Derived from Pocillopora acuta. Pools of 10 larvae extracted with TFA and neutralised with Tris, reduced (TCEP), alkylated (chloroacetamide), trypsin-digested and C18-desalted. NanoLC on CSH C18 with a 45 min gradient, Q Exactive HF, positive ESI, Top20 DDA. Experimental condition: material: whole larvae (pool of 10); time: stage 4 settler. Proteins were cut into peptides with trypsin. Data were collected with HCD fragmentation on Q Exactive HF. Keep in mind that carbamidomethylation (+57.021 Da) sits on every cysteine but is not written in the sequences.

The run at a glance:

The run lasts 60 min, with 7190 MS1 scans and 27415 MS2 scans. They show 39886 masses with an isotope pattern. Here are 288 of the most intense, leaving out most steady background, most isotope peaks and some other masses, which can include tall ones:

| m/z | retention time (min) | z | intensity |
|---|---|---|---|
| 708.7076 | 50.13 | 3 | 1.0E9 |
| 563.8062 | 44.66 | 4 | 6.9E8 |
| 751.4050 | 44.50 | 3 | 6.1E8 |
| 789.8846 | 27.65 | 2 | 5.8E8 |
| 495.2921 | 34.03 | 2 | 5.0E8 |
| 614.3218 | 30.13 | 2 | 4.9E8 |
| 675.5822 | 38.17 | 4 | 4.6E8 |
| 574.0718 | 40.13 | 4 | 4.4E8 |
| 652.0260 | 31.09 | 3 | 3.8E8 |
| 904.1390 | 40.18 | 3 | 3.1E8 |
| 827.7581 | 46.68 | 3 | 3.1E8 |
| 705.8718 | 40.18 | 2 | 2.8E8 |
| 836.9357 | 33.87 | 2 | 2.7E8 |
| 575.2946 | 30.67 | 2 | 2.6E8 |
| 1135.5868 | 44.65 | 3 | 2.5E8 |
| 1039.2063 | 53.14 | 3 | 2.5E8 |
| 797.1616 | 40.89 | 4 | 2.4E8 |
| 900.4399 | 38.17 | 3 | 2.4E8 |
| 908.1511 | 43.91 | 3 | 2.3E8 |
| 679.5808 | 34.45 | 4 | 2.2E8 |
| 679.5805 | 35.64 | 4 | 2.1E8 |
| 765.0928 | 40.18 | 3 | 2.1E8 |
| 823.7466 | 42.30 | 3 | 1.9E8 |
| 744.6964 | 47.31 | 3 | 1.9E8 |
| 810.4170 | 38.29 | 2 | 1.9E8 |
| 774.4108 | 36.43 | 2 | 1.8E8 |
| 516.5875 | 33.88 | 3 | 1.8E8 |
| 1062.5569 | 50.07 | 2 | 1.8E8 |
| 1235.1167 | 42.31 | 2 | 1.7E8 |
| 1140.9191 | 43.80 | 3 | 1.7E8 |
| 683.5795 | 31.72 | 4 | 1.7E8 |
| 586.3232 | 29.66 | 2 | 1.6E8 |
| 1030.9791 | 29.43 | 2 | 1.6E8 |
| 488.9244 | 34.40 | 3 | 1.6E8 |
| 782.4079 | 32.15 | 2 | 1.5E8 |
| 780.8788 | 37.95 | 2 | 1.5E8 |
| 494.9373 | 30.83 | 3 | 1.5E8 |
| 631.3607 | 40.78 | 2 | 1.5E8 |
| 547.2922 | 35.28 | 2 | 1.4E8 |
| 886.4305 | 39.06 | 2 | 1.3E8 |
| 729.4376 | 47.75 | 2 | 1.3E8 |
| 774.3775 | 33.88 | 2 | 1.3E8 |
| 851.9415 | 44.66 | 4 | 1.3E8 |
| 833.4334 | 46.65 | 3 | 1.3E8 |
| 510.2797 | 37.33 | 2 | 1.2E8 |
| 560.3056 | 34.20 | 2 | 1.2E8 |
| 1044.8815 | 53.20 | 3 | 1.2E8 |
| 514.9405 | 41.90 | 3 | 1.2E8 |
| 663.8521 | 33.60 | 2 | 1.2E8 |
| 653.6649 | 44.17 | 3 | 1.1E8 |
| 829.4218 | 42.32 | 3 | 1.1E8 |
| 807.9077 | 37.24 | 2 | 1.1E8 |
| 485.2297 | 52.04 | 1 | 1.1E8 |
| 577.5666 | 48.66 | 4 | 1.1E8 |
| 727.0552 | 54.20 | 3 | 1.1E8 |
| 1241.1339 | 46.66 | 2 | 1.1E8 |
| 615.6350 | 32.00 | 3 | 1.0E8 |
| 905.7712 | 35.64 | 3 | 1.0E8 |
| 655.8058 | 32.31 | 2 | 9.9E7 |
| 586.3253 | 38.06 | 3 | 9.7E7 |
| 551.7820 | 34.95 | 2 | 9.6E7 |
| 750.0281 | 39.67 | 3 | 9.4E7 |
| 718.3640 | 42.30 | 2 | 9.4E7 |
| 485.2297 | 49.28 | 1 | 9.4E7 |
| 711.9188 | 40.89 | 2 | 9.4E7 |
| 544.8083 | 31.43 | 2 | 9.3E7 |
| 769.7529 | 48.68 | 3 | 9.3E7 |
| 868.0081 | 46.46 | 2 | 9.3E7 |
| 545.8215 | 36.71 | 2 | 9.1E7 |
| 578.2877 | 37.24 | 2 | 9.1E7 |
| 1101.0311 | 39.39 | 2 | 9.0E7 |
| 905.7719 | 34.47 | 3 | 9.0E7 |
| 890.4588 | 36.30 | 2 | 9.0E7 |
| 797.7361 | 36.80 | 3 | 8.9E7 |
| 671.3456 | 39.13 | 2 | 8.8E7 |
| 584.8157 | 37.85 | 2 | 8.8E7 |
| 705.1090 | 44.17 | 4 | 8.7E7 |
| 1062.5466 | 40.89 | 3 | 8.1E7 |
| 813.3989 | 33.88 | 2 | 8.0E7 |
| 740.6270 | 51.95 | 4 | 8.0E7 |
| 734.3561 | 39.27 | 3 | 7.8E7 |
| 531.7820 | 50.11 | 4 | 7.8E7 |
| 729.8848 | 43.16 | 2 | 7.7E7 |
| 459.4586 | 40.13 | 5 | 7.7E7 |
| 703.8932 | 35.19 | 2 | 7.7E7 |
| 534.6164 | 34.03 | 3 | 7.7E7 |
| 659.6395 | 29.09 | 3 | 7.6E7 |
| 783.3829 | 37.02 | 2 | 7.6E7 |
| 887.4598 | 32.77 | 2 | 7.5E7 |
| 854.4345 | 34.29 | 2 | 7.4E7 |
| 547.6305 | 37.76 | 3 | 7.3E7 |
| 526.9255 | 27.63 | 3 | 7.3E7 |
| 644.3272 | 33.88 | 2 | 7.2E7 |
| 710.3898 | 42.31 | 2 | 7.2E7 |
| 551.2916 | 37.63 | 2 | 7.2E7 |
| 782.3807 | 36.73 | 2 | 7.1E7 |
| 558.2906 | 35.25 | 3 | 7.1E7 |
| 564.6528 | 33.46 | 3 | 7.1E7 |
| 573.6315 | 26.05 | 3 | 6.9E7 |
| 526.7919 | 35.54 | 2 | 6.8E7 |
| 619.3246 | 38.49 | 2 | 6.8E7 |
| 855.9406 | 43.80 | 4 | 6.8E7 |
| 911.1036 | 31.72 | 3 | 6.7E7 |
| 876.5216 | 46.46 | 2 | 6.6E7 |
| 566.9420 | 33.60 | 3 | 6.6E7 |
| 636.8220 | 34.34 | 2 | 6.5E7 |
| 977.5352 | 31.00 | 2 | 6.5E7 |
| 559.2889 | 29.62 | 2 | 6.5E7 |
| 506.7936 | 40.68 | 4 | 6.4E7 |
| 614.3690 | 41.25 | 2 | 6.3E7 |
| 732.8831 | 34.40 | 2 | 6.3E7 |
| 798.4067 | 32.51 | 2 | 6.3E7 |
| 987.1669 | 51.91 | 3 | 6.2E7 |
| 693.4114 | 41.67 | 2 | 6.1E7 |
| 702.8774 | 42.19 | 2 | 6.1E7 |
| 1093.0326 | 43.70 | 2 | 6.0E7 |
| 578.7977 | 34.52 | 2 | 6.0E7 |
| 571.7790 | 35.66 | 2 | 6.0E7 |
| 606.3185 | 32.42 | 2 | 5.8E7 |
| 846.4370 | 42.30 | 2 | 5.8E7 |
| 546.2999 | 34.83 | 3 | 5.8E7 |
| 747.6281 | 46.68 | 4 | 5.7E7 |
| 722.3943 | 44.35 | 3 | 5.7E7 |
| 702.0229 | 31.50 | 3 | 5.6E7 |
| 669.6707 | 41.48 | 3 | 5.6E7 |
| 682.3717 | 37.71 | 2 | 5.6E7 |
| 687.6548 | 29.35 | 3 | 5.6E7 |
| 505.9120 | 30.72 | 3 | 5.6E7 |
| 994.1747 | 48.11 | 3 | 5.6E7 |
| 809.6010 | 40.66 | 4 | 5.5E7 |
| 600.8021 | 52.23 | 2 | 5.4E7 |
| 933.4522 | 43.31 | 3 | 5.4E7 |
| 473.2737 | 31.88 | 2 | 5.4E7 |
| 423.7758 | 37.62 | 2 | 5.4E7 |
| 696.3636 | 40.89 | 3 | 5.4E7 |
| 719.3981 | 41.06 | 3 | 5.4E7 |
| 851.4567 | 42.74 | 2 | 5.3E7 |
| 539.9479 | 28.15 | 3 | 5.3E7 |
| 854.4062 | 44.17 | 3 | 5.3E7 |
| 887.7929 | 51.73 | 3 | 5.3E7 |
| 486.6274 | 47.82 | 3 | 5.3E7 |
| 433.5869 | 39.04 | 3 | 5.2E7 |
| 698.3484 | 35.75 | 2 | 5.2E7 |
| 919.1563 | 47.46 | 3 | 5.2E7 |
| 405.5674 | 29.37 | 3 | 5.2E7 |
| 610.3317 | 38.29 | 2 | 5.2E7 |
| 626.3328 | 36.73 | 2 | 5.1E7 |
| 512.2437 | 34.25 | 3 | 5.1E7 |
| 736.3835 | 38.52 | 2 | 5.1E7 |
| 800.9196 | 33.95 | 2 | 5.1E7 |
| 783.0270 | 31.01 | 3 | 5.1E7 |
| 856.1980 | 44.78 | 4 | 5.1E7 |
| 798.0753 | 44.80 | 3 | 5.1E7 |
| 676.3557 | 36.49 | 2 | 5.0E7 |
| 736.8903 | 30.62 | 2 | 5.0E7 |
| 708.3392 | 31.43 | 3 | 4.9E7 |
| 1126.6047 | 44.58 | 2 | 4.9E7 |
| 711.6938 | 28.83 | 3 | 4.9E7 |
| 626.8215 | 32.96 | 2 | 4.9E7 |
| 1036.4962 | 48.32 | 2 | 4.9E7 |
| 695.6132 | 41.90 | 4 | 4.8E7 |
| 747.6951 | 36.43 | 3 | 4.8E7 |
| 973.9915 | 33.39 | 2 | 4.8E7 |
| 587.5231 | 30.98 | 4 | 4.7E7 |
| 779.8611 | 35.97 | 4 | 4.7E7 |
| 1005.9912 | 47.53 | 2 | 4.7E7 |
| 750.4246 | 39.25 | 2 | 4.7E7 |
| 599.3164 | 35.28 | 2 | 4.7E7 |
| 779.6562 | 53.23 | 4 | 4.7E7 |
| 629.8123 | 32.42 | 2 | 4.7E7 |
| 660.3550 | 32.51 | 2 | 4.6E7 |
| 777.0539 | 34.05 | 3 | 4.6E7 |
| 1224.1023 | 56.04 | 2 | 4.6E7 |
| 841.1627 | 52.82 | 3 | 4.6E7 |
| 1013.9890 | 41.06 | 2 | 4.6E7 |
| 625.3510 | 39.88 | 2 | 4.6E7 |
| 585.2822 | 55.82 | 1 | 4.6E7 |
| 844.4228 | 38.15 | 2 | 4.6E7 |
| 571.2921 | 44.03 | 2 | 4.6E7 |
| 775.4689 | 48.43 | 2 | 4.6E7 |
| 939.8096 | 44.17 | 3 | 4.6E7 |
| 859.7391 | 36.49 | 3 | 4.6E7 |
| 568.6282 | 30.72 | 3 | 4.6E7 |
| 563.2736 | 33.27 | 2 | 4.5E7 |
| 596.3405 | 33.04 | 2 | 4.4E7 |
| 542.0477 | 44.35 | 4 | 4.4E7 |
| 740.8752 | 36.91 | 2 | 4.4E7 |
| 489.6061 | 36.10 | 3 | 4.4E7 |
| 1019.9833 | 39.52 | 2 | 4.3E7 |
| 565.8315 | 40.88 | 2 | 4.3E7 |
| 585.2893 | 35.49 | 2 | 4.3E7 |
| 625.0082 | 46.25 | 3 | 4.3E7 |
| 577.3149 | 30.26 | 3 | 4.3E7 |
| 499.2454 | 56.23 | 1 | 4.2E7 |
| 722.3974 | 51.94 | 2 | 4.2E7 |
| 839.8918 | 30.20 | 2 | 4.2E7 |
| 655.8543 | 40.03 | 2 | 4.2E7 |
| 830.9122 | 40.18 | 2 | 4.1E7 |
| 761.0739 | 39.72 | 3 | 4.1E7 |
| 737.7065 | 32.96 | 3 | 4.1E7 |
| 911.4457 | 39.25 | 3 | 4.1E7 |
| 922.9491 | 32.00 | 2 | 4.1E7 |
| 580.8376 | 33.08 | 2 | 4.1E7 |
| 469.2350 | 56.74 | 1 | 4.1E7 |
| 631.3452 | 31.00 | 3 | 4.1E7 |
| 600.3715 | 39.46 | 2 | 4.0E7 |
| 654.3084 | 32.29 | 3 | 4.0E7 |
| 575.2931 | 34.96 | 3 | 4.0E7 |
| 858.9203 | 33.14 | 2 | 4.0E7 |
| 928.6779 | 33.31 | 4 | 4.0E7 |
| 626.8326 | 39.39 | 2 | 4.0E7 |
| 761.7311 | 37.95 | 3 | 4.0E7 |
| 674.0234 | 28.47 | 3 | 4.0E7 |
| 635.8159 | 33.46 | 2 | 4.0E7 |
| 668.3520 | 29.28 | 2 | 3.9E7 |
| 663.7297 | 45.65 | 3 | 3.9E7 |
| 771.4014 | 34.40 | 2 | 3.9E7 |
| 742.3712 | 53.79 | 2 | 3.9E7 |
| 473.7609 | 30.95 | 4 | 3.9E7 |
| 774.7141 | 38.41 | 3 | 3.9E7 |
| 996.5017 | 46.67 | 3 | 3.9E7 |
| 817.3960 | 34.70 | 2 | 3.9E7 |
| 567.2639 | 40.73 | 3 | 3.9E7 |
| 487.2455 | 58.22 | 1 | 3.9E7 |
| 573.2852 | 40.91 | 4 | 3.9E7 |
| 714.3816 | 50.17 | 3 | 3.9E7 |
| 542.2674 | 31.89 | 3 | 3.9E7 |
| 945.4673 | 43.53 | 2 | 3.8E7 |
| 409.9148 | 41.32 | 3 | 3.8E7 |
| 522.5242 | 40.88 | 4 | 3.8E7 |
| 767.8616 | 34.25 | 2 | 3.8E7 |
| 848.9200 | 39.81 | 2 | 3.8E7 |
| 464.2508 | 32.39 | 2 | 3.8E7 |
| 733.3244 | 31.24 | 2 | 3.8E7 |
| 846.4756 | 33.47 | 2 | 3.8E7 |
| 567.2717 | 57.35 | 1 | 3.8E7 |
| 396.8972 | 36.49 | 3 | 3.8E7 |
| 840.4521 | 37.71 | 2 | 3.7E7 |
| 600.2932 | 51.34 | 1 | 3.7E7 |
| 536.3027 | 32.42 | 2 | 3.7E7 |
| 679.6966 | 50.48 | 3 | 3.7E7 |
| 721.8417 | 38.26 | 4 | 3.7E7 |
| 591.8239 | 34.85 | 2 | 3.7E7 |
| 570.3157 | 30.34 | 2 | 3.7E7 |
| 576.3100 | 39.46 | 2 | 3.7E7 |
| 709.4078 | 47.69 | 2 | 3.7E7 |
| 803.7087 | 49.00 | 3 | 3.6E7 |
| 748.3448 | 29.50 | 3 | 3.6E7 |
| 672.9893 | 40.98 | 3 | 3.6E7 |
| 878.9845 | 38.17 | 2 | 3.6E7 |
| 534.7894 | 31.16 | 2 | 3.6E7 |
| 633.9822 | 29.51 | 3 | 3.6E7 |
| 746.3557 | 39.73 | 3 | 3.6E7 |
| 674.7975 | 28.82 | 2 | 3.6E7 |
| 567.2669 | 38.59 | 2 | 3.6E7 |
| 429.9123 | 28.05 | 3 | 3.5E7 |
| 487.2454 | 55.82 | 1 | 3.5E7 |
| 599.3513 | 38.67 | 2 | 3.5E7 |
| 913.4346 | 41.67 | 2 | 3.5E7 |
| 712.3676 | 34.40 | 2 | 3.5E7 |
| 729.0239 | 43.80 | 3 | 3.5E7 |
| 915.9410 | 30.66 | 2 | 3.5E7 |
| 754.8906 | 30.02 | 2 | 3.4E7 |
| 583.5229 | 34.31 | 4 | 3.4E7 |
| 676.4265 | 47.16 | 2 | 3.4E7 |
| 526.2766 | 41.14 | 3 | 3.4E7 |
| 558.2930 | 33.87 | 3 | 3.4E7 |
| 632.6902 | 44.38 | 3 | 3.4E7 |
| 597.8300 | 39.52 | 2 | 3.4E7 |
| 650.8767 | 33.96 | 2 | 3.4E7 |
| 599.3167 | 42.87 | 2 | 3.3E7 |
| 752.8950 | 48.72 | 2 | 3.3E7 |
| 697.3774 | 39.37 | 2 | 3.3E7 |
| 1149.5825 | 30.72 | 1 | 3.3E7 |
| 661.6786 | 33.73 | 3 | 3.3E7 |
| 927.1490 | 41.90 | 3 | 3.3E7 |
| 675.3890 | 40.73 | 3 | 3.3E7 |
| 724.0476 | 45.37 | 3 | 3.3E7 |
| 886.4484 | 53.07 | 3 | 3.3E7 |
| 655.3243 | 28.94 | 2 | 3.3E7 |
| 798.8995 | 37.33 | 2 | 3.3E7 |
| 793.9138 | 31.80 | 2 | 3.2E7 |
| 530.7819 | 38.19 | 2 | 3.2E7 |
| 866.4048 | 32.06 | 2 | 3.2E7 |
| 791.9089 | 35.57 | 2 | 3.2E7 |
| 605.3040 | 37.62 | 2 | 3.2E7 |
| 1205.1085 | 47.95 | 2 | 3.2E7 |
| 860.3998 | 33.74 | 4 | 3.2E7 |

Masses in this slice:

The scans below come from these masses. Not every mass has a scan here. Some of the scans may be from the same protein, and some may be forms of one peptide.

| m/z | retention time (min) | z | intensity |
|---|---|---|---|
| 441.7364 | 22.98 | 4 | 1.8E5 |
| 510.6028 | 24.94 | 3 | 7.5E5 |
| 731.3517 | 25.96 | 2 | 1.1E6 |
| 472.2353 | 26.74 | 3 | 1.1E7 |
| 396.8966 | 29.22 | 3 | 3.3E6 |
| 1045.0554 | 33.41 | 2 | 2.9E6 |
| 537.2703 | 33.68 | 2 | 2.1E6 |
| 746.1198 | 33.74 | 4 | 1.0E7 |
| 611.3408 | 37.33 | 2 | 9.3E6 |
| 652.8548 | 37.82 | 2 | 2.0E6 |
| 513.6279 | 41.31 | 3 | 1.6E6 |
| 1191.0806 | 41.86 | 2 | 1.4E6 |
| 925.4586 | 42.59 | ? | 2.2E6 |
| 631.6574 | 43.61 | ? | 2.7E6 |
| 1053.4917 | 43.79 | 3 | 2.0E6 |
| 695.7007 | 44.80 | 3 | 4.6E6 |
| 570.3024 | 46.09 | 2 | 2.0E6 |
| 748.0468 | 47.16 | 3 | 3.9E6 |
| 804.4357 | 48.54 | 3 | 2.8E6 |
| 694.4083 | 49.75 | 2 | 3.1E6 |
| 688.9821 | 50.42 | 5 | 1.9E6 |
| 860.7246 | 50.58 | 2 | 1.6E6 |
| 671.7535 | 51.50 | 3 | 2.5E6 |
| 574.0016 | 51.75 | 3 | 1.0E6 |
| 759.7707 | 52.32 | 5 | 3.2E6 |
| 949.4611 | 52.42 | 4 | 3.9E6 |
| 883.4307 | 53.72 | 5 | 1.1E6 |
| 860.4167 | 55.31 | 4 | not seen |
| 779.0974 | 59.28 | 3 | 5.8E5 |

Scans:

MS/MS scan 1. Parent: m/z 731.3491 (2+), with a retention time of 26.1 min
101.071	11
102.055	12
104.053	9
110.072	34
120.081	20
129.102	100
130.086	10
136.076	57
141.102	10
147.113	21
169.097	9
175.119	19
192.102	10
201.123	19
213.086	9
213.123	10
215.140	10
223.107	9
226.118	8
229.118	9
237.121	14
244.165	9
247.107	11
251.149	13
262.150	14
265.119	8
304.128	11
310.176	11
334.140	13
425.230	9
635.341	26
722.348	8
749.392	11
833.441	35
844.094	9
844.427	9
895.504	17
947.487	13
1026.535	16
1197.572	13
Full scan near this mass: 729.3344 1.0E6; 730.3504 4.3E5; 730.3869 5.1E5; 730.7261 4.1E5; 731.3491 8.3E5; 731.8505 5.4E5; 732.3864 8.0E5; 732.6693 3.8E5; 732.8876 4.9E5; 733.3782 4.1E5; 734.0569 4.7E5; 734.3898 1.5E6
Assignments: y1 +K at 147.11, y5 at 635.34, y7 +PT at 833.44, y8 +N at 947.49, y10 +SY at 1197.57, b2 +YT at 265.12, y1-H2O at 129.10, y1-NH3 at 130.09, b2-H2O at 247.11, b3-H2O at 334.14, a2 at 237.12, precursor-H2O^2+ at 722.35, imm Y at 136.08
Match: YTSYNPTPDYIK [high, 90%]

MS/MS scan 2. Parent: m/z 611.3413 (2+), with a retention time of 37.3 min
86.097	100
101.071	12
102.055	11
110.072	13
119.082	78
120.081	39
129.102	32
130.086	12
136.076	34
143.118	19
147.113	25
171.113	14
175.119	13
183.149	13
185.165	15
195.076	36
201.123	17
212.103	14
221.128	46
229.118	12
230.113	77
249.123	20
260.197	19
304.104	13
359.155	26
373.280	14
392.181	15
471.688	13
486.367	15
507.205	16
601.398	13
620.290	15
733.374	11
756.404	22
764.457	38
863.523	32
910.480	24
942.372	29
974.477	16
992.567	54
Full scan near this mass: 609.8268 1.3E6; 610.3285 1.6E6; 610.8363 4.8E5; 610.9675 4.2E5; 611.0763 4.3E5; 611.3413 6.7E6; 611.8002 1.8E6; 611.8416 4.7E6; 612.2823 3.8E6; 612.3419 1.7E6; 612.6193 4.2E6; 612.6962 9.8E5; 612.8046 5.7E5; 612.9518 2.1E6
Assignments: y1 +K at 147.11, y2 +L at 260.20, y3 +L at 373.28, y4 +L at 486.37, y5 +D at 601.40, y6 +Y at 764.46, y7 +V at 863.52, y8 +E at 992.57, b2 +TQ at 230.11, b3 +E at 359.16, y1-H2O at 129.10, y1-NH3 at 130.09, b2-H2O at 212.10, int EV-CO at 201.12, int EV at 229.12, int EVY at 392.18, int EVYD at 507.21, imm L/I at 86.10, imm Q at 101.07, imm E at 102.06, imm Y at 136.08
Match: TQEVYDLLLK [very high, 99%]

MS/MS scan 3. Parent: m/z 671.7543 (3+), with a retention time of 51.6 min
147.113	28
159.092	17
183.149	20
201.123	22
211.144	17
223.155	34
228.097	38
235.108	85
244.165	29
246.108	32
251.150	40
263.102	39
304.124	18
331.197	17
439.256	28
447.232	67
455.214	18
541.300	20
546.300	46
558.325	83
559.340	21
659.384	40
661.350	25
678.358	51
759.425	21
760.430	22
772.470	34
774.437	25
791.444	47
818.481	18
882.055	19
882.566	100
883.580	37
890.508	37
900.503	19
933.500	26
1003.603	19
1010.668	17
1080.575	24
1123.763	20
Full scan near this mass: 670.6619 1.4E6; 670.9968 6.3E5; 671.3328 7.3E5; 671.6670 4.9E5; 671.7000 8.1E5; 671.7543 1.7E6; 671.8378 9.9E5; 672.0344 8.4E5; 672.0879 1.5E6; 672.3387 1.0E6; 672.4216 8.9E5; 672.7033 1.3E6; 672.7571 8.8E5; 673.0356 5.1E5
Assignments: y1 +K at 147.11, y5 at 559.34, y8 +PLL at 882.57, y9 +K at 1010.67, y16^2+ at 882.06, b2 +HL at 251.15, b6 at 678.36, b7 +I at 791.44, b8 +V at 890.51, b9 +L at 1003.60, a2 at 223.16, int PLLD at 439.26
Match: HLLDAQIVLKPLLDIALK [high, 90%]

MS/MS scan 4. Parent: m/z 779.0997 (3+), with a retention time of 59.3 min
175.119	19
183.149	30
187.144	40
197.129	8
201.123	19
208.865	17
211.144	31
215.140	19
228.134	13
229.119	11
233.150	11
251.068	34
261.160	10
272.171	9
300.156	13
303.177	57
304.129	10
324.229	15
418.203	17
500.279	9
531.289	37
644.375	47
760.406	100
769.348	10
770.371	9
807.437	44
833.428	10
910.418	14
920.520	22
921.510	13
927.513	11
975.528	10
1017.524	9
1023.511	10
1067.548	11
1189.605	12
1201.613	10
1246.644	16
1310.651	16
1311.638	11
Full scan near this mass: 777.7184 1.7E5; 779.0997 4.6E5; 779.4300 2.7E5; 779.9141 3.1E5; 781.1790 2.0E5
Assignments: y1 +R at 175.12, y2 +Q at 303.18, y3 +D at 418.20, y4 +L at 531.29, y5 +I at 644.38, y6 +Y at 807.44, y7 +L at 920.52, y8 +M[Oxidation] at 1067.55, y11 +GGE at 1310.65, b2 +TL at 215.14, y11-CH4SO at 1246.64, b2-H2O at 197.13, a2 at 187.14, int LP-CO at 183.15, int LD-CO at 201.12, int LP at 211.14, int LN at 228.13, int LD at 229.12, int LF at 261.16, int LPI at 324.23
Match: TLPILFLNLGGEM[Oxidation]LYILDQR [high, 90%]

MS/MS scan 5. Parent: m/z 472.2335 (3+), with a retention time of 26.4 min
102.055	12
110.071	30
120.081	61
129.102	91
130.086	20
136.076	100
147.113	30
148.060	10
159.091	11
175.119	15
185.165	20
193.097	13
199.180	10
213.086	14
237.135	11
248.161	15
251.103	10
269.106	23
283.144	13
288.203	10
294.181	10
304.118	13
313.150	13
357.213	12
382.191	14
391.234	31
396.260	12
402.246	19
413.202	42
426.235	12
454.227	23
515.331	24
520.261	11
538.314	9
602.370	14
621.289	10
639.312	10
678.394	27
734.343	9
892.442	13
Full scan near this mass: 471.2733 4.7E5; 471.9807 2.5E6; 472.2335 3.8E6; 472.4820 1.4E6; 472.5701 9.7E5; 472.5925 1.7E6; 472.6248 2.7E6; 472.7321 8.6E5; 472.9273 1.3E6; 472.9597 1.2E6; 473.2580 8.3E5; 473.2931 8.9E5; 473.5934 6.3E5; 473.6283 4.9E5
Assignments: no ion series assigned
Match: none found

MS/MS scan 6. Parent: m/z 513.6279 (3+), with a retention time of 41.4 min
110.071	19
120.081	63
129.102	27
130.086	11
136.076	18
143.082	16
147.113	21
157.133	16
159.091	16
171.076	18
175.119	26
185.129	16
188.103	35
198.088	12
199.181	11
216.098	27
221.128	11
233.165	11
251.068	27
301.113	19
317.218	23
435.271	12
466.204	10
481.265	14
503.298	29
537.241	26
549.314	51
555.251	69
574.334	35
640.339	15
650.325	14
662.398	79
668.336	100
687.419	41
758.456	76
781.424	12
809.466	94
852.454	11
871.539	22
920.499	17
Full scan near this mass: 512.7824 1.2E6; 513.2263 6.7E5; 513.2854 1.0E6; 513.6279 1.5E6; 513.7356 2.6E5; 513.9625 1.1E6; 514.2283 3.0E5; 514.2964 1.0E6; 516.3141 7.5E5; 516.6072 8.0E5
Assignments: y1 +K at 147.11, y3 +GI at 317.22, y4 +W at 503.30, y5 +A at 574.33, y6 +L at 687.42, y7 +A at 758.46, y8 +I at 871.54, b6 at 555.25, b7 +L at 668.34, b8 +I at 781.42, b9 +A at 852.45, b13^2+ at 640.34, y1-H2O at 129.10, y1-NH3 at 130.09, b5-H2O at 466.20, b6-H2O at 537.24, b7-H2O at 650.33, int AL-CO at 157.13, int AL at 185.13, imm H at 110.07, imm W at 159.09
Match: HGTTSALIALAWGIK [very high, 99%]
Another precursor seems to contribute: NTFLNFLR, 2+, precursor 512.78. Ions: y1 at 175.12, b2 at 216.10, y3 at 435.27, y4 at 549.31, y5 at 662.40, y6 at 809.47

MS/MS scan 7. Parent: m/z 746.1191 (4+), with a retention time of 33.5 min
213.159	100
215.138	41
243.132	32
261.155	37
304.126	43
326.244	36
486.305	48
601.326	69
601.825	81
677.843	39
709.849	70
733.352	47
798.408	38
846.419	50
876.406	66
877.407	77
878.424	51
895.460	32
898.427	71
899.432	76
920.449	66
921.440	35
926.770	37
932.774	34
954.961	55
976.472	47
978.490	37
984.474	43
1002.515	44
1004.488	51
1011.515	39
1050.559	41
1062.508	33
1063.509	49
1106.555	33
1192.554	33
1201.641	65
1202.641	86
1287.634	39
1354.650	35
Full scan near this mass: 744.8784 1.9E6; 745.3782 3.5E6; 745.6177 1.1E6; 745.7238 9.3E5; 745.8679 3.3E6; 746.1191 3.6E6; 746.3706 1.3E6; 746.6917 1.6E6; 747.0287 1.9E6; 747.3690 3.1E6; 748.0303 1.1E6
Assignments: no ion series assigned
Match: no peptide assigned

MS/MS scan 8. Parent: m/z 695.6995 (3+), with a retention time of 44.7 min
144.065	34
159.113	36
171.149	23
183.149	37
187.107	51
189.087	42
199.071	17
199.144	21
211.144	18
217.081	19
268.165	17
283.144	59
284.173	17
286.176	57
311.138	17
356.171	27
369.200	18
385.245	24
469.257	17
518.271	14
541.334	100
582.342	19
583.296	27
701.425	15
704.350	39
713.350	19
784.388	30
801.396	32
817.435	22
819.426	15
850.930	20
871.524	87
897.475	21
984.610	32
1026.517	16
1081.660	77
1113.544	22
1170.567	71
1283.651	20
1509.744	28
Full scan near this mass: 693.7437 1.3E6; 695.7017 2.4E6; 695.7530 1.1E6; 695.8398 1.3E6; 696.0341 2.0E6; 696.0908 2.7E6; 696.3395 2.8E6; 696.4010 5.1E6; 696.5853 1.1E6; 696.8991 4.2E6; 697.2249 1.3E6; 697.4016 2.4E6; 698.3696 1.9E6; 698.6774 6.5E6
Assignments: y3 +GHR at 369.20, y6 +CAL at 713.35, y7 +A at 784.39, y8 +L at 897.48, y9 +E at 1026.52, y10 +S at 1113.54, y11 +G at 1170.57, y12 +L at 1283.65, y16^2+ at 801.40, y17^2+ +V at 850.93, b2 +SV at 187.11, b3 +V at 286.18, b4 +V at 385.25, b6 +VG at 541.33, b3-H2O at 268.17, a2 at 159.11, int VV-CO at 171.15, int SE-CO at 189.09, int SE-H2O at 199.07, int VV at 199.14, int SE at 217.08
Match: SVVVVGGGFLGSELACALGHR [very high, 99%]

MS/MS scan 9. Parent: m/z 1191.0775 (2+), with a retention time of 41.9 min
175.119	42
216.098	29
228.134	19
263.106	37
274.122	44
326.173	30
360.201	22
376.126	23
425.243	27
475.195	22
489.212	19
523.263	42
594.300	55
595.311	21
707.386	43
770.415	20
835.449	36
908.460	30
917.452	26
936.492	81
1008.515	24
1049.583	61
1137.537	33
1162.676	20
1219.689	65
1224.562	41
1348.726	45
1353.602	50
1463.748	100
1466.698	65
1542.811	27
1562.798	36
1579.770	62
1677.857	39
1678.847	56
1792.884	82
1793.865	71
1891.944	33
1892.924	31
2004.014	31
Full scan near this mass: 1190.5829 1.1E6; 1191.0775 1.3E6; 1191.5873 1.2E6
Assignments: y1 +R at 175.12, y3 +NA at 360.20, y4 +Y at 523.26, y5 +A at 594.30, y6 +L at 707.39, y7 +Q at 835.45, y8 +T at 936.49, y9 +L at 1049.58, y10 +L at 1162.68, y11 +G at 1219.69, y12 +E at 1348.73, y13 +D at 1463.75, y14 +V at 1562.80, y15 +D at 1677.86, y16 +D at 1792.88, y17 +V at 1891.94, b2 +IC at 274.12, b4 +SQ at 489.21, int SQ at 216.10, int QV at 228.13, int CSQV at 475.20, y15 M+1 at 1678.85
Match: ICSQVDDVDEGLLTQLAYNAR isolated at M+1 [very high, 99%]

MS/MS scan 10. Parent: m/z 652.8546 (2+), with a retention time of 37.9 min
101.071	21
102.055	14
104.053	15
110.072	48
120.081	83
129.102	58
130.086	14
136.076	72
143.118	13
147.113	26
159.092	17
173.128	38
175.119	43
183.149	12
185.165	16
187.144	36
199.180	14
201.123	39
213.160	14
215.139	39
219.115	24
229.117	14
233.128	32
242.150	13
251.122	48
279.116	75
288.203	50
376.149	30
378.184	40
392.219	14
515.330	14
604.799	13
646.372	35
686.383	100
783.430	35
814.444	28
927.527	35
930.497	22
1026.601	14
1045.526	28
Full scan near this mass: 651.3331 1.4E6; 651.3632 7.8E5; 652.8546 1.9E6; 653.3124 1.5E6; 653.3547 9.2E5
Assignments: y1 +R at 175.12, y2 +I at 288.20, y6 at 686.38, y7 +Q at 814.44, y8 +L at 927.53, y9 +V at 1026.60, b2 +MF at 279.12, b3 +V at 378.18, a2 at 251.12, int VL-CO at 185.17, int DI-CO at 201.12, int VL at 213.16, int DI at 229.12, int LQ at 242.15, imm Q at 101.07, imm M at 104.05, imm F at 120.08
Match: MFVLQPVSDIR [very high, 99%]

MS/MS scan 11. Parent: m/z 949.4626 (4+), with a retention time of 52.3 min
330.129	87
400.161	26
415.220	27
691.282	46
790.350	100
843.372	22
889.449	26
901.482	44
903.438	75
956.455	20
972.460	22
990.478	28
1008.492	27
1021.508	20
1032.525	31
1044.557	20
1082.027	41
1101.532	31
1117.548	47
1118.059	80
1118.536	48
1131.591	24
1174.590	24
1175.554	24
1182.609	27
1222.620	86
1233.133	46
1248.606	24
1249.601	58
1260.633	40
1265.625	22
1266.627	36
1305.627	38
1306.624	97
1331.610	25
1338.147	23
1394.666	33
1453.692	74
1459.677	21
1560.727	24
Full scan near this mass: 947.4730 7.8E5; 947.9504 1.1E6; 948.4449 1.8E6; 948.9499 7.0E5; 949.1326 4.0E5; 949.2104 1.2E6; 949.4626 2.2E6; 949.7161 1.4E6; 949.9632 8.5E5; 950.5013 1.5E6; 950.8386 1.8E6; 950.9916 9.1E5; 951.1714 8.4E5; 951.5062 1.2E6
Assignments: y7 at 889.45, y10 +NYV at 1265.63, y11 +E at 1394.67, y16^2+ at 1008.49, y17^2+ +F at 1082.03, y18^2+ +A at 1117.55, y20^2+ +PL at 1222.62, y23^2+ +GSS at 1338.15, b3 +DFH at 400.16, b5 +YQ at 691.28, b6 +V at 790.35, b7 +L at 903.44, b8 +S at 990.48, b9 +Q at 1118.54, b10 +G at 1175.55, y10-NH3 at 1248.61, b8-H2O at 972.46, b12-H2O at 1331.61, y18^2+ M+1 at 1118.06, y10-NH3 M+1 at 1249.60, y10 M+1 at 1266.63
Match: DFHYQVLSQGSSPLAFLEEHIENYVECVKEPK isolated at M+2 [high, 90%]

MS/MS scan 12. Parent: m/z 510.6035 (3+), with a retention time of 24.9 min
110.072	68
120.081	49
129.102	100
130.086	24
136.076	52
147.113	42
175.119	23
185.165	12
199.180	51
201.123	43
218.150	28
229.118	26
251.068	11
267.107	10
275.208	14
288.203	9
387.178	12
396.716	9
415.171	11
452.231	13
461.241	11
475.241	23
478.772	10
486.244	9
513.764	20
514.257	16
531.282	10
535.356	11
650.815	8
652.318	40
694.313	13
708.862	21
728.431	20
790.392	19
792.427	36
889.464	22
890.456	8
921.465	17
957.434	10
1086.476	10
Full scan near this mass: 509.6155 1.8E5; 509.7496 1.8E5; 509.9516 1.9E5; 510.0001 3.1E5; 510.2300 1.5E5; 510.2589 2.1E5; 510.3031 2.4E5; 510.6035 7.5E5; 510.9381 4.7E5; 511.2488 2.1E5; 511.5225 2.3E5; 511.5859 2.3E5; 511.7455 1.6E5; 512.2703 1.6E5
Assignments: y1 +K at 147.11, y2 +A at 218.15, y7 at 790.39, y8 +V at 889.46, y9^2+ +H at 513.76, y12^2+ +GGY at 652.32, y13^2+ +L at 708.86, y1-H2O at 129.10, y1-NH3 at 130.09, y2-NH3 at 201.12, a2 at 199.18, int GGYH at 415.17, imm H at 110.07, imm Y at 136.08
Match: ILGGYHVNSELEAK [very high, 99%]

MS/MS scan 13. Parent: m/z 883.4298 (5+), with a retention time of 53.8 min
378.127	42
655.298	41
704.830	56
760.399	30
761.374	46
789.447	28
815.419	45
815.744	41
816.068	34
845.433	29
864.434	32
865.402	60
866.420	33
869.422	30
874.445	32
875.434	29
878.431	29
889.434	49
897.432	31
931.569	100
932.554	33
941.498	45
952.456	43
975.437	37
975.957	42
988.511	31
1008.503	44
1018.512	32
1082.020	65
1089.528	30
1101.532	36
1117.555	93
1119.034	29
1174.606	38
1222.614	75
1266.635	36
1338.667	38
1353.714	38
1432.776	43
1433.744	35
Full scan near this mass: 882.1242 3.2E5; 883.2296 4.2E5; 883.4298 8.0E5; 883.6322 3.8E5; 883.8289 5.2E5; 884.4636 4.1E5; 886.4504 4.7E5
Assignments: y6 at 760.40, y7 +E at 889.43, y8 +V at 988.51, y16^2+ at 1008.50, y17^2+ +F at 1082.02, y18^2+ +A at 1117.56, y20^2+ +PL at 1222.61, y20^3+ at 815.42, b3 +DFD at 378.13, b10^2+ at 655.30, b11^2+ +V at 704.83, b12^2+ +L at 761.37, b15^2+ +SQG at 897.43, b19^2+ at 1089.53, y14-H2O^2+ at 878.43, b17-H2O^2+ at 975.44, b17-NH3^2+ at 975.96
Match: DFDLKDFHYQVLSQGSSPLAFLEEHIENYVECVKEPK isolated at M+2 [high, 90%]

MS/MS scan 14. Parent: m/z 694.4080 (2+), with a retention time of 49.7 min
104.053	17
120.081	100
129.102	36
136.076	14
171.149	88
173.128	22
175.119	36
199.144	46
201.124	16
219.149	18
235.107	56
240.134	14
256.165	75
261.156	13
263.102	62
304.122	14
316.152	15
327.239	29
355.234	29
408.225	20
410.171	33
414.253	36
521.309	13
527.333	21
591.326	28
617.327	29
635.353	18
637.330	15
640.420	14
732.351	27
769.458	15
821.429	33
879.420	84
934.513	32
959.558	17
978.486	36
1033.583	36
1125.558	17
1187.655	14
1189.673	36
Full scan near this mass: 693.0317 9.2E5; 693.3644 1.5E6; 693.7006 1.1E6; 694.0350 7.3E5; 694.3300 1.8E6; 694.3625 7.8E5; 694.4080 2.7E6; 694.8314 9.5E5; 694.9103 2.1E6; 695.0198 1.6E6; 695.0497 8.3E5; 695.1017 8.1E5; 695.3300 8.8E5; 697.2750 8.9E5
Assignments: y2 +NK at 261.16, y3 +F at 408.23, y4 +I at 521.31, y5 +N at 635.35, y6 +W at 821.43, y7 +L at 934.51, y8 +V at 1033.58, y10 +GV at 1189.67, b2 +VV at 199.14, b3 +G at 256.17, b4 +V at 355.23, y1-H2O at 129.10, a2 at 171.15, a4 at 327.24, imm F at 120.08
Match: VVGVVLWNIFNK [very high, 99%]

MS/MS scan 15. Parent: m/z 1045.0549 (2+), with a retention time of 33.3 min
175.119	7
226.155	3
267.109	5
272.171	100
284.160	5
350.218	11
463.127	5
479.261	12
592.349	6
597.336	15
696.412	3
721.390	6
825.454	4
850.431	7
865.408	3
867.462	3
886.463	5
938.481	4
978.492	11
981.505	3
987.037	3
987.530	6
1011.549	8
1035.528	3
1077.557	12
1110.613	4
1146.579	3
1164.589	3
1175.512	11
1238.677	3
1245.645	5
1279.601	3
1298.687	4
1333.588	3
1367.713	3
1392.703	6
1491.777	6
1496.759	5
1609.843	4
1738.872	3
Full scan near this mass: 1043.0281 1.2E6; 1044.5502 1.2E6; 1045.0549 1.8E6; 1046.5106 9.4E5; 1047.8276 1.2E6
Assignments: y1 +R at 175.12, y2 +P at 272.17, y5 +PID at 597.34, y6 +V at 696.41, y7 +E at 825.45, y9 +SV at 1011.55, y10 +V at 1110.61, y11 +Q at 1238.68, y12 +E at 1367.71, y13 +E at 1496.76, y14 +L at 1609.84, y15 +E at 1738.87, y16^2+ +H at 938.48, b3 +IVH at 350.22, b4 +E at 479.26, b5 +L at 592.35, b6 +E at 721.39, b7 +E at 850.43, b8 +Q at 978.49, b9 +V at 1077.56, b10 +S at 1164.59, b12 +VE at 1392.70, b13 +V at 1491.78, b10-H2O at 1146.58, b11-H2O at 1245.65, int HE at 267.11
Match: IVHELEEQVSVEVPIDPR isolated at M+1 [high, 90%]

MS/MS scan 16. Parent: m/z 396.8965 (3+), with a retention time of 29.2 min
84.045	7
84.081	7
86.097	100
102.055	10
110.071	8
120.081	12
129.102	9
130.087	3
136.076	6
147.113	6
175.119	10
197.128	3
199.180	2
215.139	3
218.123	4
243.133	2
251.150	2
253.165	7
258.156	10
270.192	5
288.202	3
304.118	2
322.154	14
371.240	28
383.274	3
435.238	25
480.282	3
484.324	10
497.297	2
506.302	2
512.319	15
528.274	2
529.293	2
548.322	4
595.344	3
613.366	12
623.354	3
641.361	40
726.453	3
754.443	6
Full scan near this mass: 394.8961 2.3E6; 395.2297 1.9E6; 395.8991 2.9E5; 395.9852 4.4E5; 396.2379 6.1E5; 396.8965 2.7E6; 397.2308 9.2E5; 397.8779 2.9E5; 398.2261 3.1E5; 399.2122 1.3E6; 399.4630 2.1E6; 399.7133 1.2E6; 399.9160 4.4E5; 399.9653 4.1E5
Assignments: y1 +R at 175.12, y2 +M[Oxidation] at 322.15, y3 +I at 435.24, y3^2+ at 218.12, y4 +I at 548.32, b2 +IR at 270.19, b3 +L at 383.27, b4 +E at 512.32, b5 +E at 641.36, b6 +I at 754.44, y2-CH4SO at 258.16, y3-CH4SO at 371.24, y8-H2O^2+ at 529.29, b2-NH3 at 253.17, b5-H2O at 623.35, a4 at 484.32, a5 at 613.37, a6 at 726.45, int LE-CO at 215.14, int LE at 243.13, int RLEE at 528.27, imm E-H2O at 84.05, imm L/I at 86.10, imm E at 102.06
Match: IRLEEIIM[Oxidation]R [very high, 99%]

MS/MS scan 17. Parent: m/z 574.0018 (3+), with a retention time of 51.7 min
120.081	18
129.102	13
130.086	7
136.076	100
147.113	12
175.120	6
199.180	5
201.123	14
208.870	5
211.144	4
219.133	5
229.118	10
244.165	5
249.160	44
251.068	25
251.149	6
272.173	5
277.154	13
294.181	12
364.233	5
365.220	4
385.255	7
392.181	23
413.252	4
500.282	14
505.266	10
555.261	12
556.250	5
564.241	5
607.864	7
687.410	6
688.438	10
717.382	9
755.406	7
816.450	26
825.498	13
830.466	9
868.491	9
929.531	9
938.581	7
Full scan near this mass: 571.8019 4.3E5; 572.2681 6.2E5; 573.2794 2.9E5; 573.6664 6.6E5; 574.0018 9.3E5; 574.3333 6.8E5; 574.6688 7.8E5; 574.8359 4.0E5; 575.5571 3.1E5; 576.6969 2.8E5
Assignments: y1 +K at 147.11, y2 +F at 294.18, y3 +A at 365.22, y6 +IPL at 688.44, y7 +H at 825.50, y7^2+ at 413.25, y8 +I at 938.58, y10^2+ +YL at 607.86, b2 +YL at 277.15, b3 +D at 392.18, b4 +L at 505.27, y1-H2O at 129.10, y1-NH3 at 130.09, a2 at 249.16, int LD-CO at 201.12, int IP at 211.14, int LD at 229.12, int IH at 251.15, int LIH at 364.23, imm F at 120.08, imm Y at 136.08
Match: YLDLYLIHIPLAFK isolated at M+1 [very high, 99%]

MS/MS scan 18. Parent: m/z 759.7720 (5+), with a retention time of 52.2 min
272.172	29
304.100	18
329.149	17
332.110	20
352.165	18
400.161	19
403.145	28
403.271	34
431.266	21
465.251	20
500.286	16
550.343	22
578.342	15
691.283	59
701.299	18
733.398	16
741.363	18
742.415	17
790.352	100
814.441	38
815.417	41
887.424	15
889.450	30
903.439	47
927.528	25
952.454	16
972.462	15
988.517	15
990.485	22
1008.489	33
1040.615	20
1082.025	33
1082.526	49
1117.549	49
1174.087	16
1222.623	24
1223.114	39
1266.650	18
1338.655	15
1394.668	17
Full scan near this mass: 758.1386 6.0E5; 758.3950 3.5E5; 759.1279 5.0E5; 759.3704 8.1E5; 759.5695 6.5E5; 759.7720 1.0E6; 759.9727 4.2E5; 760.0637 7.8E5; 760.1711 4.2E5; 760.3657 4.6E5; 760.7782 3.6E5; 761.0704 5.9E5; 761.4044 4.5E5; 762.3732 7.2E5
Assignments: y7 at 889.45, y8 +V at 988.52, y11 +ENY at 1394.67, y14^2+ +EHI at 887.42, y16^2+ +LE at 1008.49, y17^2+ +F at 1082.03, y18^2+ +A at 1117.55, y19^2+ +L at 1174.09, y20^2+ +P at 1222.62, y20^3+ at 815.42, b3 +DFH at 400.16, b5 +YQ at 691.28, b6 +V at 790.35, b7 +L at 903.44, b8 +S at 990.49, b8-H2O at 972.46, int GSSP at 329.15, y17^2+ M+1 at 1082.53, y20^2+ M+1 at 1223.11
Match: DFHYQVLSQGSSPLAFLEEHIENYVECVKEPK isolated at M+2 [high, 90%]

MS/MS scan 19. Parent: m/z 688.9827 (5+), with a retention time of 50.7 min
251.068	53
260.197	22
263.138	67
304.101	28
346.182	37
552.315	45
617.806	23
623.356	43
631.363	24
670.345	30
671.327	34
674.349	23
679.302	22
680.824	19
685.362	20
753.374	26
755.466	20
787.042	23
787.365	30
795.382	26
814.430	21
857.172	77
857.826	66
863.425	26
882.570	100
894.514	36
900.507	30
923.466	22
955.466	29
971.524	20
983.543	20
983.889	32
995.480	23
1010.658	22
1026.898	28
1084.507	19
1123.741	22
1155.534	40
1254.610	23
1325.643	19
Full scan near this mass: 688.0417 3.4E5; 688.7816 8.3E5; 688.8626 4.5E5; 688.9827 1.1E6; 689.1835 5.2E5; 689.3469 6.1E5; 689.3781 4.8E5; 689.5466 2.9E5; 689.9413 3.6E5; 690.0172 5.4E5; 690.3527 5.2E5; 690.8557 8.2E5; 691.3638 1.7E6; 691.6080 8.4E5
Assignments: y2 +LK at 260.20, y8 at 882.57, y9 +K at 1010.66, y10 +L at 1123.74, y23^3+ at 857.17, y26^3+ +SYE at 983.54, b2 +VY at 263.14
Match: VYVESYEPDESKHLLDAQIVLKPLLDIALK isolated at M+2 [low, 60%]

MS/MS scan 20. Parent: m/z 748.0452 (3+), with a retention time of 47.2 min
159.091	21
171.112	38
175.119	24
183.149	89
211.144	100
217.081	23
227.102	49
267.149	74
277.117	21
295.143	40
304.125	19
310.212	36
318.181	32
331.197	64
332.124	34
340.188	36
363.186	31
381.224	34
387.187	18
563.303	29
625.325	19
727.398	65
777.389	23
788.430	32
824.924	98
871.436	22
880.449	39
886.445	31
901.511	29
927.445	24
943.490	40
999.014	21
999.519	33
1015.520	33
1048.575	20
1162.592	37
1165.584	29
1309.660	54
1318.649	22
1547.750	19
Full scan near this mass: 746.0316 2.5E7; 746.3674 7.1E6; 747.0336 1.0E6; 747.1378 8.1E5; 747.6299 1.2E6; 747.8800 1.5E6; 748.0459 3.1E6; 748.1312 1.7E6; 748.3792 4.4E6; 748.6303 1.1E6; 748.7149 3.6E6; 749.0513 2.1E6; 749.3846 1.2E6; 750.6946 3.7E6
Assignments: y3 +PSK at 331.20, y7 at 727.40, y9 +CK at 1015.52, y10 +F at 1162.59, y11 +F at 1309.66, y14^2+ +PEI at 824.92, b2 +GI at 171.11, b3 +F at 318.18, int PEI at 340.19
Match: GIFFEPEIFFCKPGELPSK [high, 90%]
Another precursor seems to contribute: DSFPLVWEQPLKGNTFELHWSITDK, 4+, precursor 747.63. Ions: y3 at 363.19, y5 at 563.30, y7 at 886.45, y8 at 999.52, y13 at 1547.75

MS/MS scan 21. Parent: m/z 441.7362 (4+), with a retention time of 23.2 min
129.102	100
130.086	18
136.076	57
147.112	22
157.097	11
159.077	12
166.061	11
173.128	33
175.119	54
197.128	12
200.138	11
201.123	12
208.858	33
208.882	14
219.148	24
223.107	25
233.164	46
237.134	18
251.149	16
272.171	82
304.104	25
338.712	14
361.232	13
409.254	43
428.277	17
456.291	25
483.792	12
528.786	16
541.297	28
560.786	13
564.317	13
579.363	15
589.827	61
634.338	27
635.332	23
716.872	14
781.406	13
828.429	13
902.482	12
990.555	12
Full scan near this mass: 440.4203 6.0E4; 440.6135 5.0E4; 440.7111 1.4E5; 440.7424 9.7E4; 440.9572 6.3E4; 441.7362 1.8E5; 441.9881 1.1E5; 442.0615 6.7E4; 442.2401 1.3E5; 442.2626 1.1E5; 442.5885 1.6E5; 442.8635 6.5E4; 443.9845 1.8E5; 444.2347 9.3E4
Assignments: y1 +R at 175.12, y4 +YLK at 579.36, y5^2+ +P at 338.71, y9 at 990.56, y10^2+ +H at 564.32, y13^2+ +SAM[Oxidation] at 716.87, y3-NH3^2+ at 200.14, a2 at 233.16, imm Y at 136.08
Match: FIASAM[Oxidation]HGVTGPYLKR [high, 90%]

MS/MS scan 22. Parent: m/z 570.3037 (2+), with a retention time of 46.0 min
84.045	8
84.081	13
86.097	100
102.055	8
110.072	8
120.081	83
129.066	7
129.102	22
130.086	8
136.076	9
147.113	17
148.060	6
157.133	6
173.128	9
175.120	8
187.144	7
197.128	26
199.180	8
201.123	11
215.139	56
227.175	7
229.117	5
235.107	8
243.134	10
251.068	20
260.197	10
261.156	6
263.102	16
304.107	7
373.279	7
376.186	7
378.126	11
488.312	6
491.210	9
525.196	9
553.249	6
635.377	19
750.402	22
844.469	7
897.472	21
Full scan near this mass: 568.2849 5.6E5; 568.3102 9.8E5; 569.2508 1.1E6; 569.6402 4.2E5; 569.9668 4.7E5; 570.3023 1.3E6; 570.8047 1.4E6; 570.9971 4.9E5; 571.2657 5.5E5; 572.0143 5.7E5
Assignments: y1 +K at 147.11, y2 +L at 260.20, y3 +L at 373.28, y4 +D at 488.31, y5 +F at 635.38, y6 +D at 750.40, y7 +F at 897.47, b2 +EI at 243.13, y1-H2O at 129.10, y1-NH3 at 130.09, a1 at 102.06, a2 at 215.14, int LL-CO at 199.18, int DL-CO at 201.12, int LL at 227.18, int DL at 229.12, int FD-CO at 235.11, int FD at 263.10, int IFD at 376.19, int DFDL at 491.21, int FDFD at 525.20, imm E-H2O at 84.05, imm K-NH3 at 84.08, imm L/I at 86.10, imm F at 120.08
Match: EIFDFDLLK [very high, 99%]

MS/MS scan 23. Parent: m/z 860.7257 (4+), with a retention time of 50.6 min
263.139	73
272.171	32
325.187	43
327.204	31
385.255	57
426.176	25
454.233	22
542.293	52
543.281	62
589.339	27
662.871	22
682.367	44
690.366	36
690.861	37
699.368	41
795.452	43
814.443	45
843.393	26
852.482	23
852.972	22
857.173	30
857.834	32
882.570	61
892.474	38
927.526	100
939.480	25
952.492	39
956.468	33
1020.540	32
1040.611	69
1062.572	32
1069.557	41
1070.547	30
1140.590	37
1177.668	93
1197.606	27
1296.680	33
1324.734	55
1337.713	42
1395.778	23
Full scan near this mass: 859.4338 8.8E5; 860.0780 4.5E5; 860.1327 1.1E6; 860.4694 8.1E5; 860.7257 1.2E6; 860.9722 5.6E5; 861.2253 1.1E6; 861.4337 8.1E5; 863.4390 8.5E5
Assignments: y8 at 882.57, y23^3+ at 857.17, b2 +VY at 263.14
Match: VYVESYEPDESKHLLDAQIVLKPLLDIALK isolated at M+1 [low, 45%]

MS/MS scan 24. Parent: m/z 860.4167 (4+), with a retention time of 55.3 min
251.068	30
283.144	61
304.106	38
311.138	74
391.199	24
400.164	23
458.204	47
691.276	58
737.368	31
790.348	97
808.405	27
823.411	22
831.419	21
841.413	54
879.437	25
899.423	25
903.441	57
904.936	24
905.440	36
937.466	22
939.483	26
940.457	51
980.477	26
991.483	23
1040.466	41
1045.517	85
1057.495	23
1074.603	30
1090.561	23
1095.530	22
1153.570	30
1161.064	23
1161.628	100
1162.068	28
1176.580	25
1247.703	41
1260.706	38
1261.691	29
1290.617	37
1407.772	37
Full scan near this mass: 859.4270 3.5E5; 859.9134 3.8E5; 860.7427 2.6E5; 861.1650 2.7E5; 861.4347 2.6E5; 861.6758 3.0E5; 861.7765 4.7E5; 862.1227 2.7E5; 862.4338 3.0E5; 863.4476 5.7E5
Assignments: y8 at 1040.47, y9 +I at 1153.57, y10 +H at 1290.62, y14^2+ at 904.94, y15^2+ +A at 940.46, y17^2+ +PL at 1045.52, y20^2+ +GSS at 1161.06, b3 +DFH at 400.16, b5 +YQ at 691.28, b6 +V at 790.35, b7 +L at 903.44, b17-NH3^2+ at 937.47, int YQV at 391.20, y14^2+ M+1 at 905.44
Match: DFHYQVLSQGSSPLAFLEEHIENYVECVK [high, 90%]

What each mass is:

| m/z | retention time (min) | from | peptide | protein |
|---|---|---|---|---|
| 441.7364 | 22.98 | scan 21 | FIASAM[Oxidation]HGVTGPYLKR | phosphoglucomutase (alpha-D-glucose-1,6-bisphosphate-dependent) (A0A3M6U776) |
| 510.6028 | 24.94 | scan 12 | ILGGYHVNSELEAK | Apoptosis-inducing factor 1, mitochondrial (A0AAU9W535) |
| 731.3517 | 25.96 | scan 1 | YTSYNPTPDYIK | a variant or close relative of Uncharacterized protein (A0A3M6UEH4) |
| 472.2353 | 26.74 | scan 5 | unlabelled | - |
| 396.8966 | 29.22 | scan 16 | IRLEEIIM[Oxidation]R | Uncharacterized protein (A0A3M6UEH4) |
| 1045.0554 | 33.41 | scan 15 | IVHELEEQVSVEVPIDPR isolated at M+1 | K Homology domain-containing protein (A0AAU9VSH4) |
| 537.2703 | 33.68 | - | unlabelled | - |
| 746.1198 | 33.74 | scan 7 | unlabelled | - |
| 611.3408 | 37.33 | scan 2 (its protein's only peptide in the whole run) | TQEVYDLLLK | Regulator of microtubule dynamics protein 1 (A0A3M6TY03) (rests on one peptide) |
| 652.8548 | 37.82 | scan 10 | MFVLQPVSDIR | Prefoldin subunit 1 (A0A3M6TE13) |
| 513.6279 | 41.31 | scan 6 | HGTTSALIALAWGIK | NADP-dependent oxidoreductase domain-containing protein (A0AAU9WP74) |
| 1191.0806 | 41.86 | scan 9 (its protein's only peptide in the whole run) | ICSQVDDVDEGLLTQLAYNAR isolated at M+1 | E1 ubiquitin-activating enzyme (A0AAU9Y332) (rests on one peptide) |
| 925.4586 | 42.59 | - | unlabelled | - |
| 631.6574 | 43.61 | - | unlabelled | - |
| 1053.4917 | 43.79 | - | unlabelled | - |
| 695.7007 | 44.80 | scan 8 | SVVVVGGGFLGSELACALGHR | Apoptosis-inducing factor 1, mitochondrial (A0AAU9W535) |
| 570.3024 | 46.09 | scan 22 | EIFDFDLLK | phosphoglucomutase (alpha-D-glucose-1,6-bisphosphate-dependent) (A0A3M6U776) |
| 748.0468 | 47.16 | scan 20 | GIFFEPEIFFCKPGELPSK | Apoptosis-inducing factor 1, mitochondrial (A0AAU9W535) |
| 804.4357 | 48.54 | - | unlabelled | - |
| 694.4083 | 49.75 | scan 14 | VVGVVLWNIFNK | Apoptosis-inducing factor 1, mitochondrial (A0AAU9W535) |
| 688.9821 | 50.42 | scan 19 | VYVESYEPDESKHLLDAQIVLKPLLDIALK isolated at M+2 (uncertain) | phosphoglucomutase (alpha-D-glucose-1,6-bisphosphate-dependent) (A0A3M6U776), if the peptide is right |
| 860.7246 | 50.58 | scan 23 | VYVESYEPDESKHLLDAQIVLKPLLDIALK isolated at M+1 (only a guess) | phosphoglucomutase (alpha-D-glucose-1,6-bisphosphate-dependent) (A0A3M6U776), if the peptide is right |
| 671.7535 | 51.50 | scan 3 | HLLDAQIVLKPLLDIALK | phosphoglucomutase (alpha-D-glucose-1,6-bisphosphate-dependent) (A0A3M6U776) |
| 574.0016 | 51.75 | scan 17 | YLDLYLIHIPLAFK isolated at M+1 | NADP-dependent oxidoreductase domain-containing protein (A0AAU9WP74) |
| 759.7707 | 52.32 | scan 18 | DFHYQVLSQGSSPLAFLEEHIENYVECVKEPK isolated at M+2 | Uncharacterized protein (A0A3M6UEH4) |
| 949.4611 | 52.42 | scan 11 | DFHYQVLSQGSSPLAFLEEHIENYVECVKEPK isolated at M+2 | Uncharacterized protein (A0A3M6UEH4) |
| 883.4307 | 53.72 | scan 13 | DFDLKDFHYQVLSQGSSPLAFLEEHIENYVECVKEPK isolated at M+2 | Uncharacterized protein (A0A3M6UEH4) |
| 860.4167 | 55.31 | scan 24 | DFHYQVLSQGSSPLAFLEEHIENYVECVK | Uncharacterized protein (A0A3M6UEH4) |
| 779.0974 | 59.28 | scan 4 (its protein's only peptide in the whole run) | TLPILFLNLGGEM[Oxidation]LYILDQR | Protein OSCP1 (A0A3M6UP08) (rests on one peptide) |

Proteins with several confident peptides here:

- Scans 1, 11, 13, 16, 18 and 24: 5 peptides of Uncharacterized protein (pdam_00004749, A0A3M6UEH4, Pocillopora damicornis) or of its close relatives.
- Scans 3, 21 and 22: 3 peptides of phosphoglucomutase (alpha-D-glucose-1,6-bisphosphate-dependent) (pdam_00017446, A0A3M6U776, Pocillopora damicornis). These scans cover residues 198-206, 220-235 and 532-549 of its 566 residues. Scans 19 and 23 may belong here too.
- Scans 6 and 17: 2 peptides of NADP-dependent oxidoreductase domain-containing protein (PMEA_00008692, A0AAU9WP74, Pocillopora meandrina). These scans cover residues 95-108 and 231-245 of its 309 residues.
- Scans 8, 12, 14 and 20: 4 peptides of Apoptosis-inducing factor 1, mitochondrial (PMEA_00033542, A0AAU9W535, Pocillopora meandrina). These scans cover residues 237-255, 337-357, 452-465 and 606-617 of its 647 residues.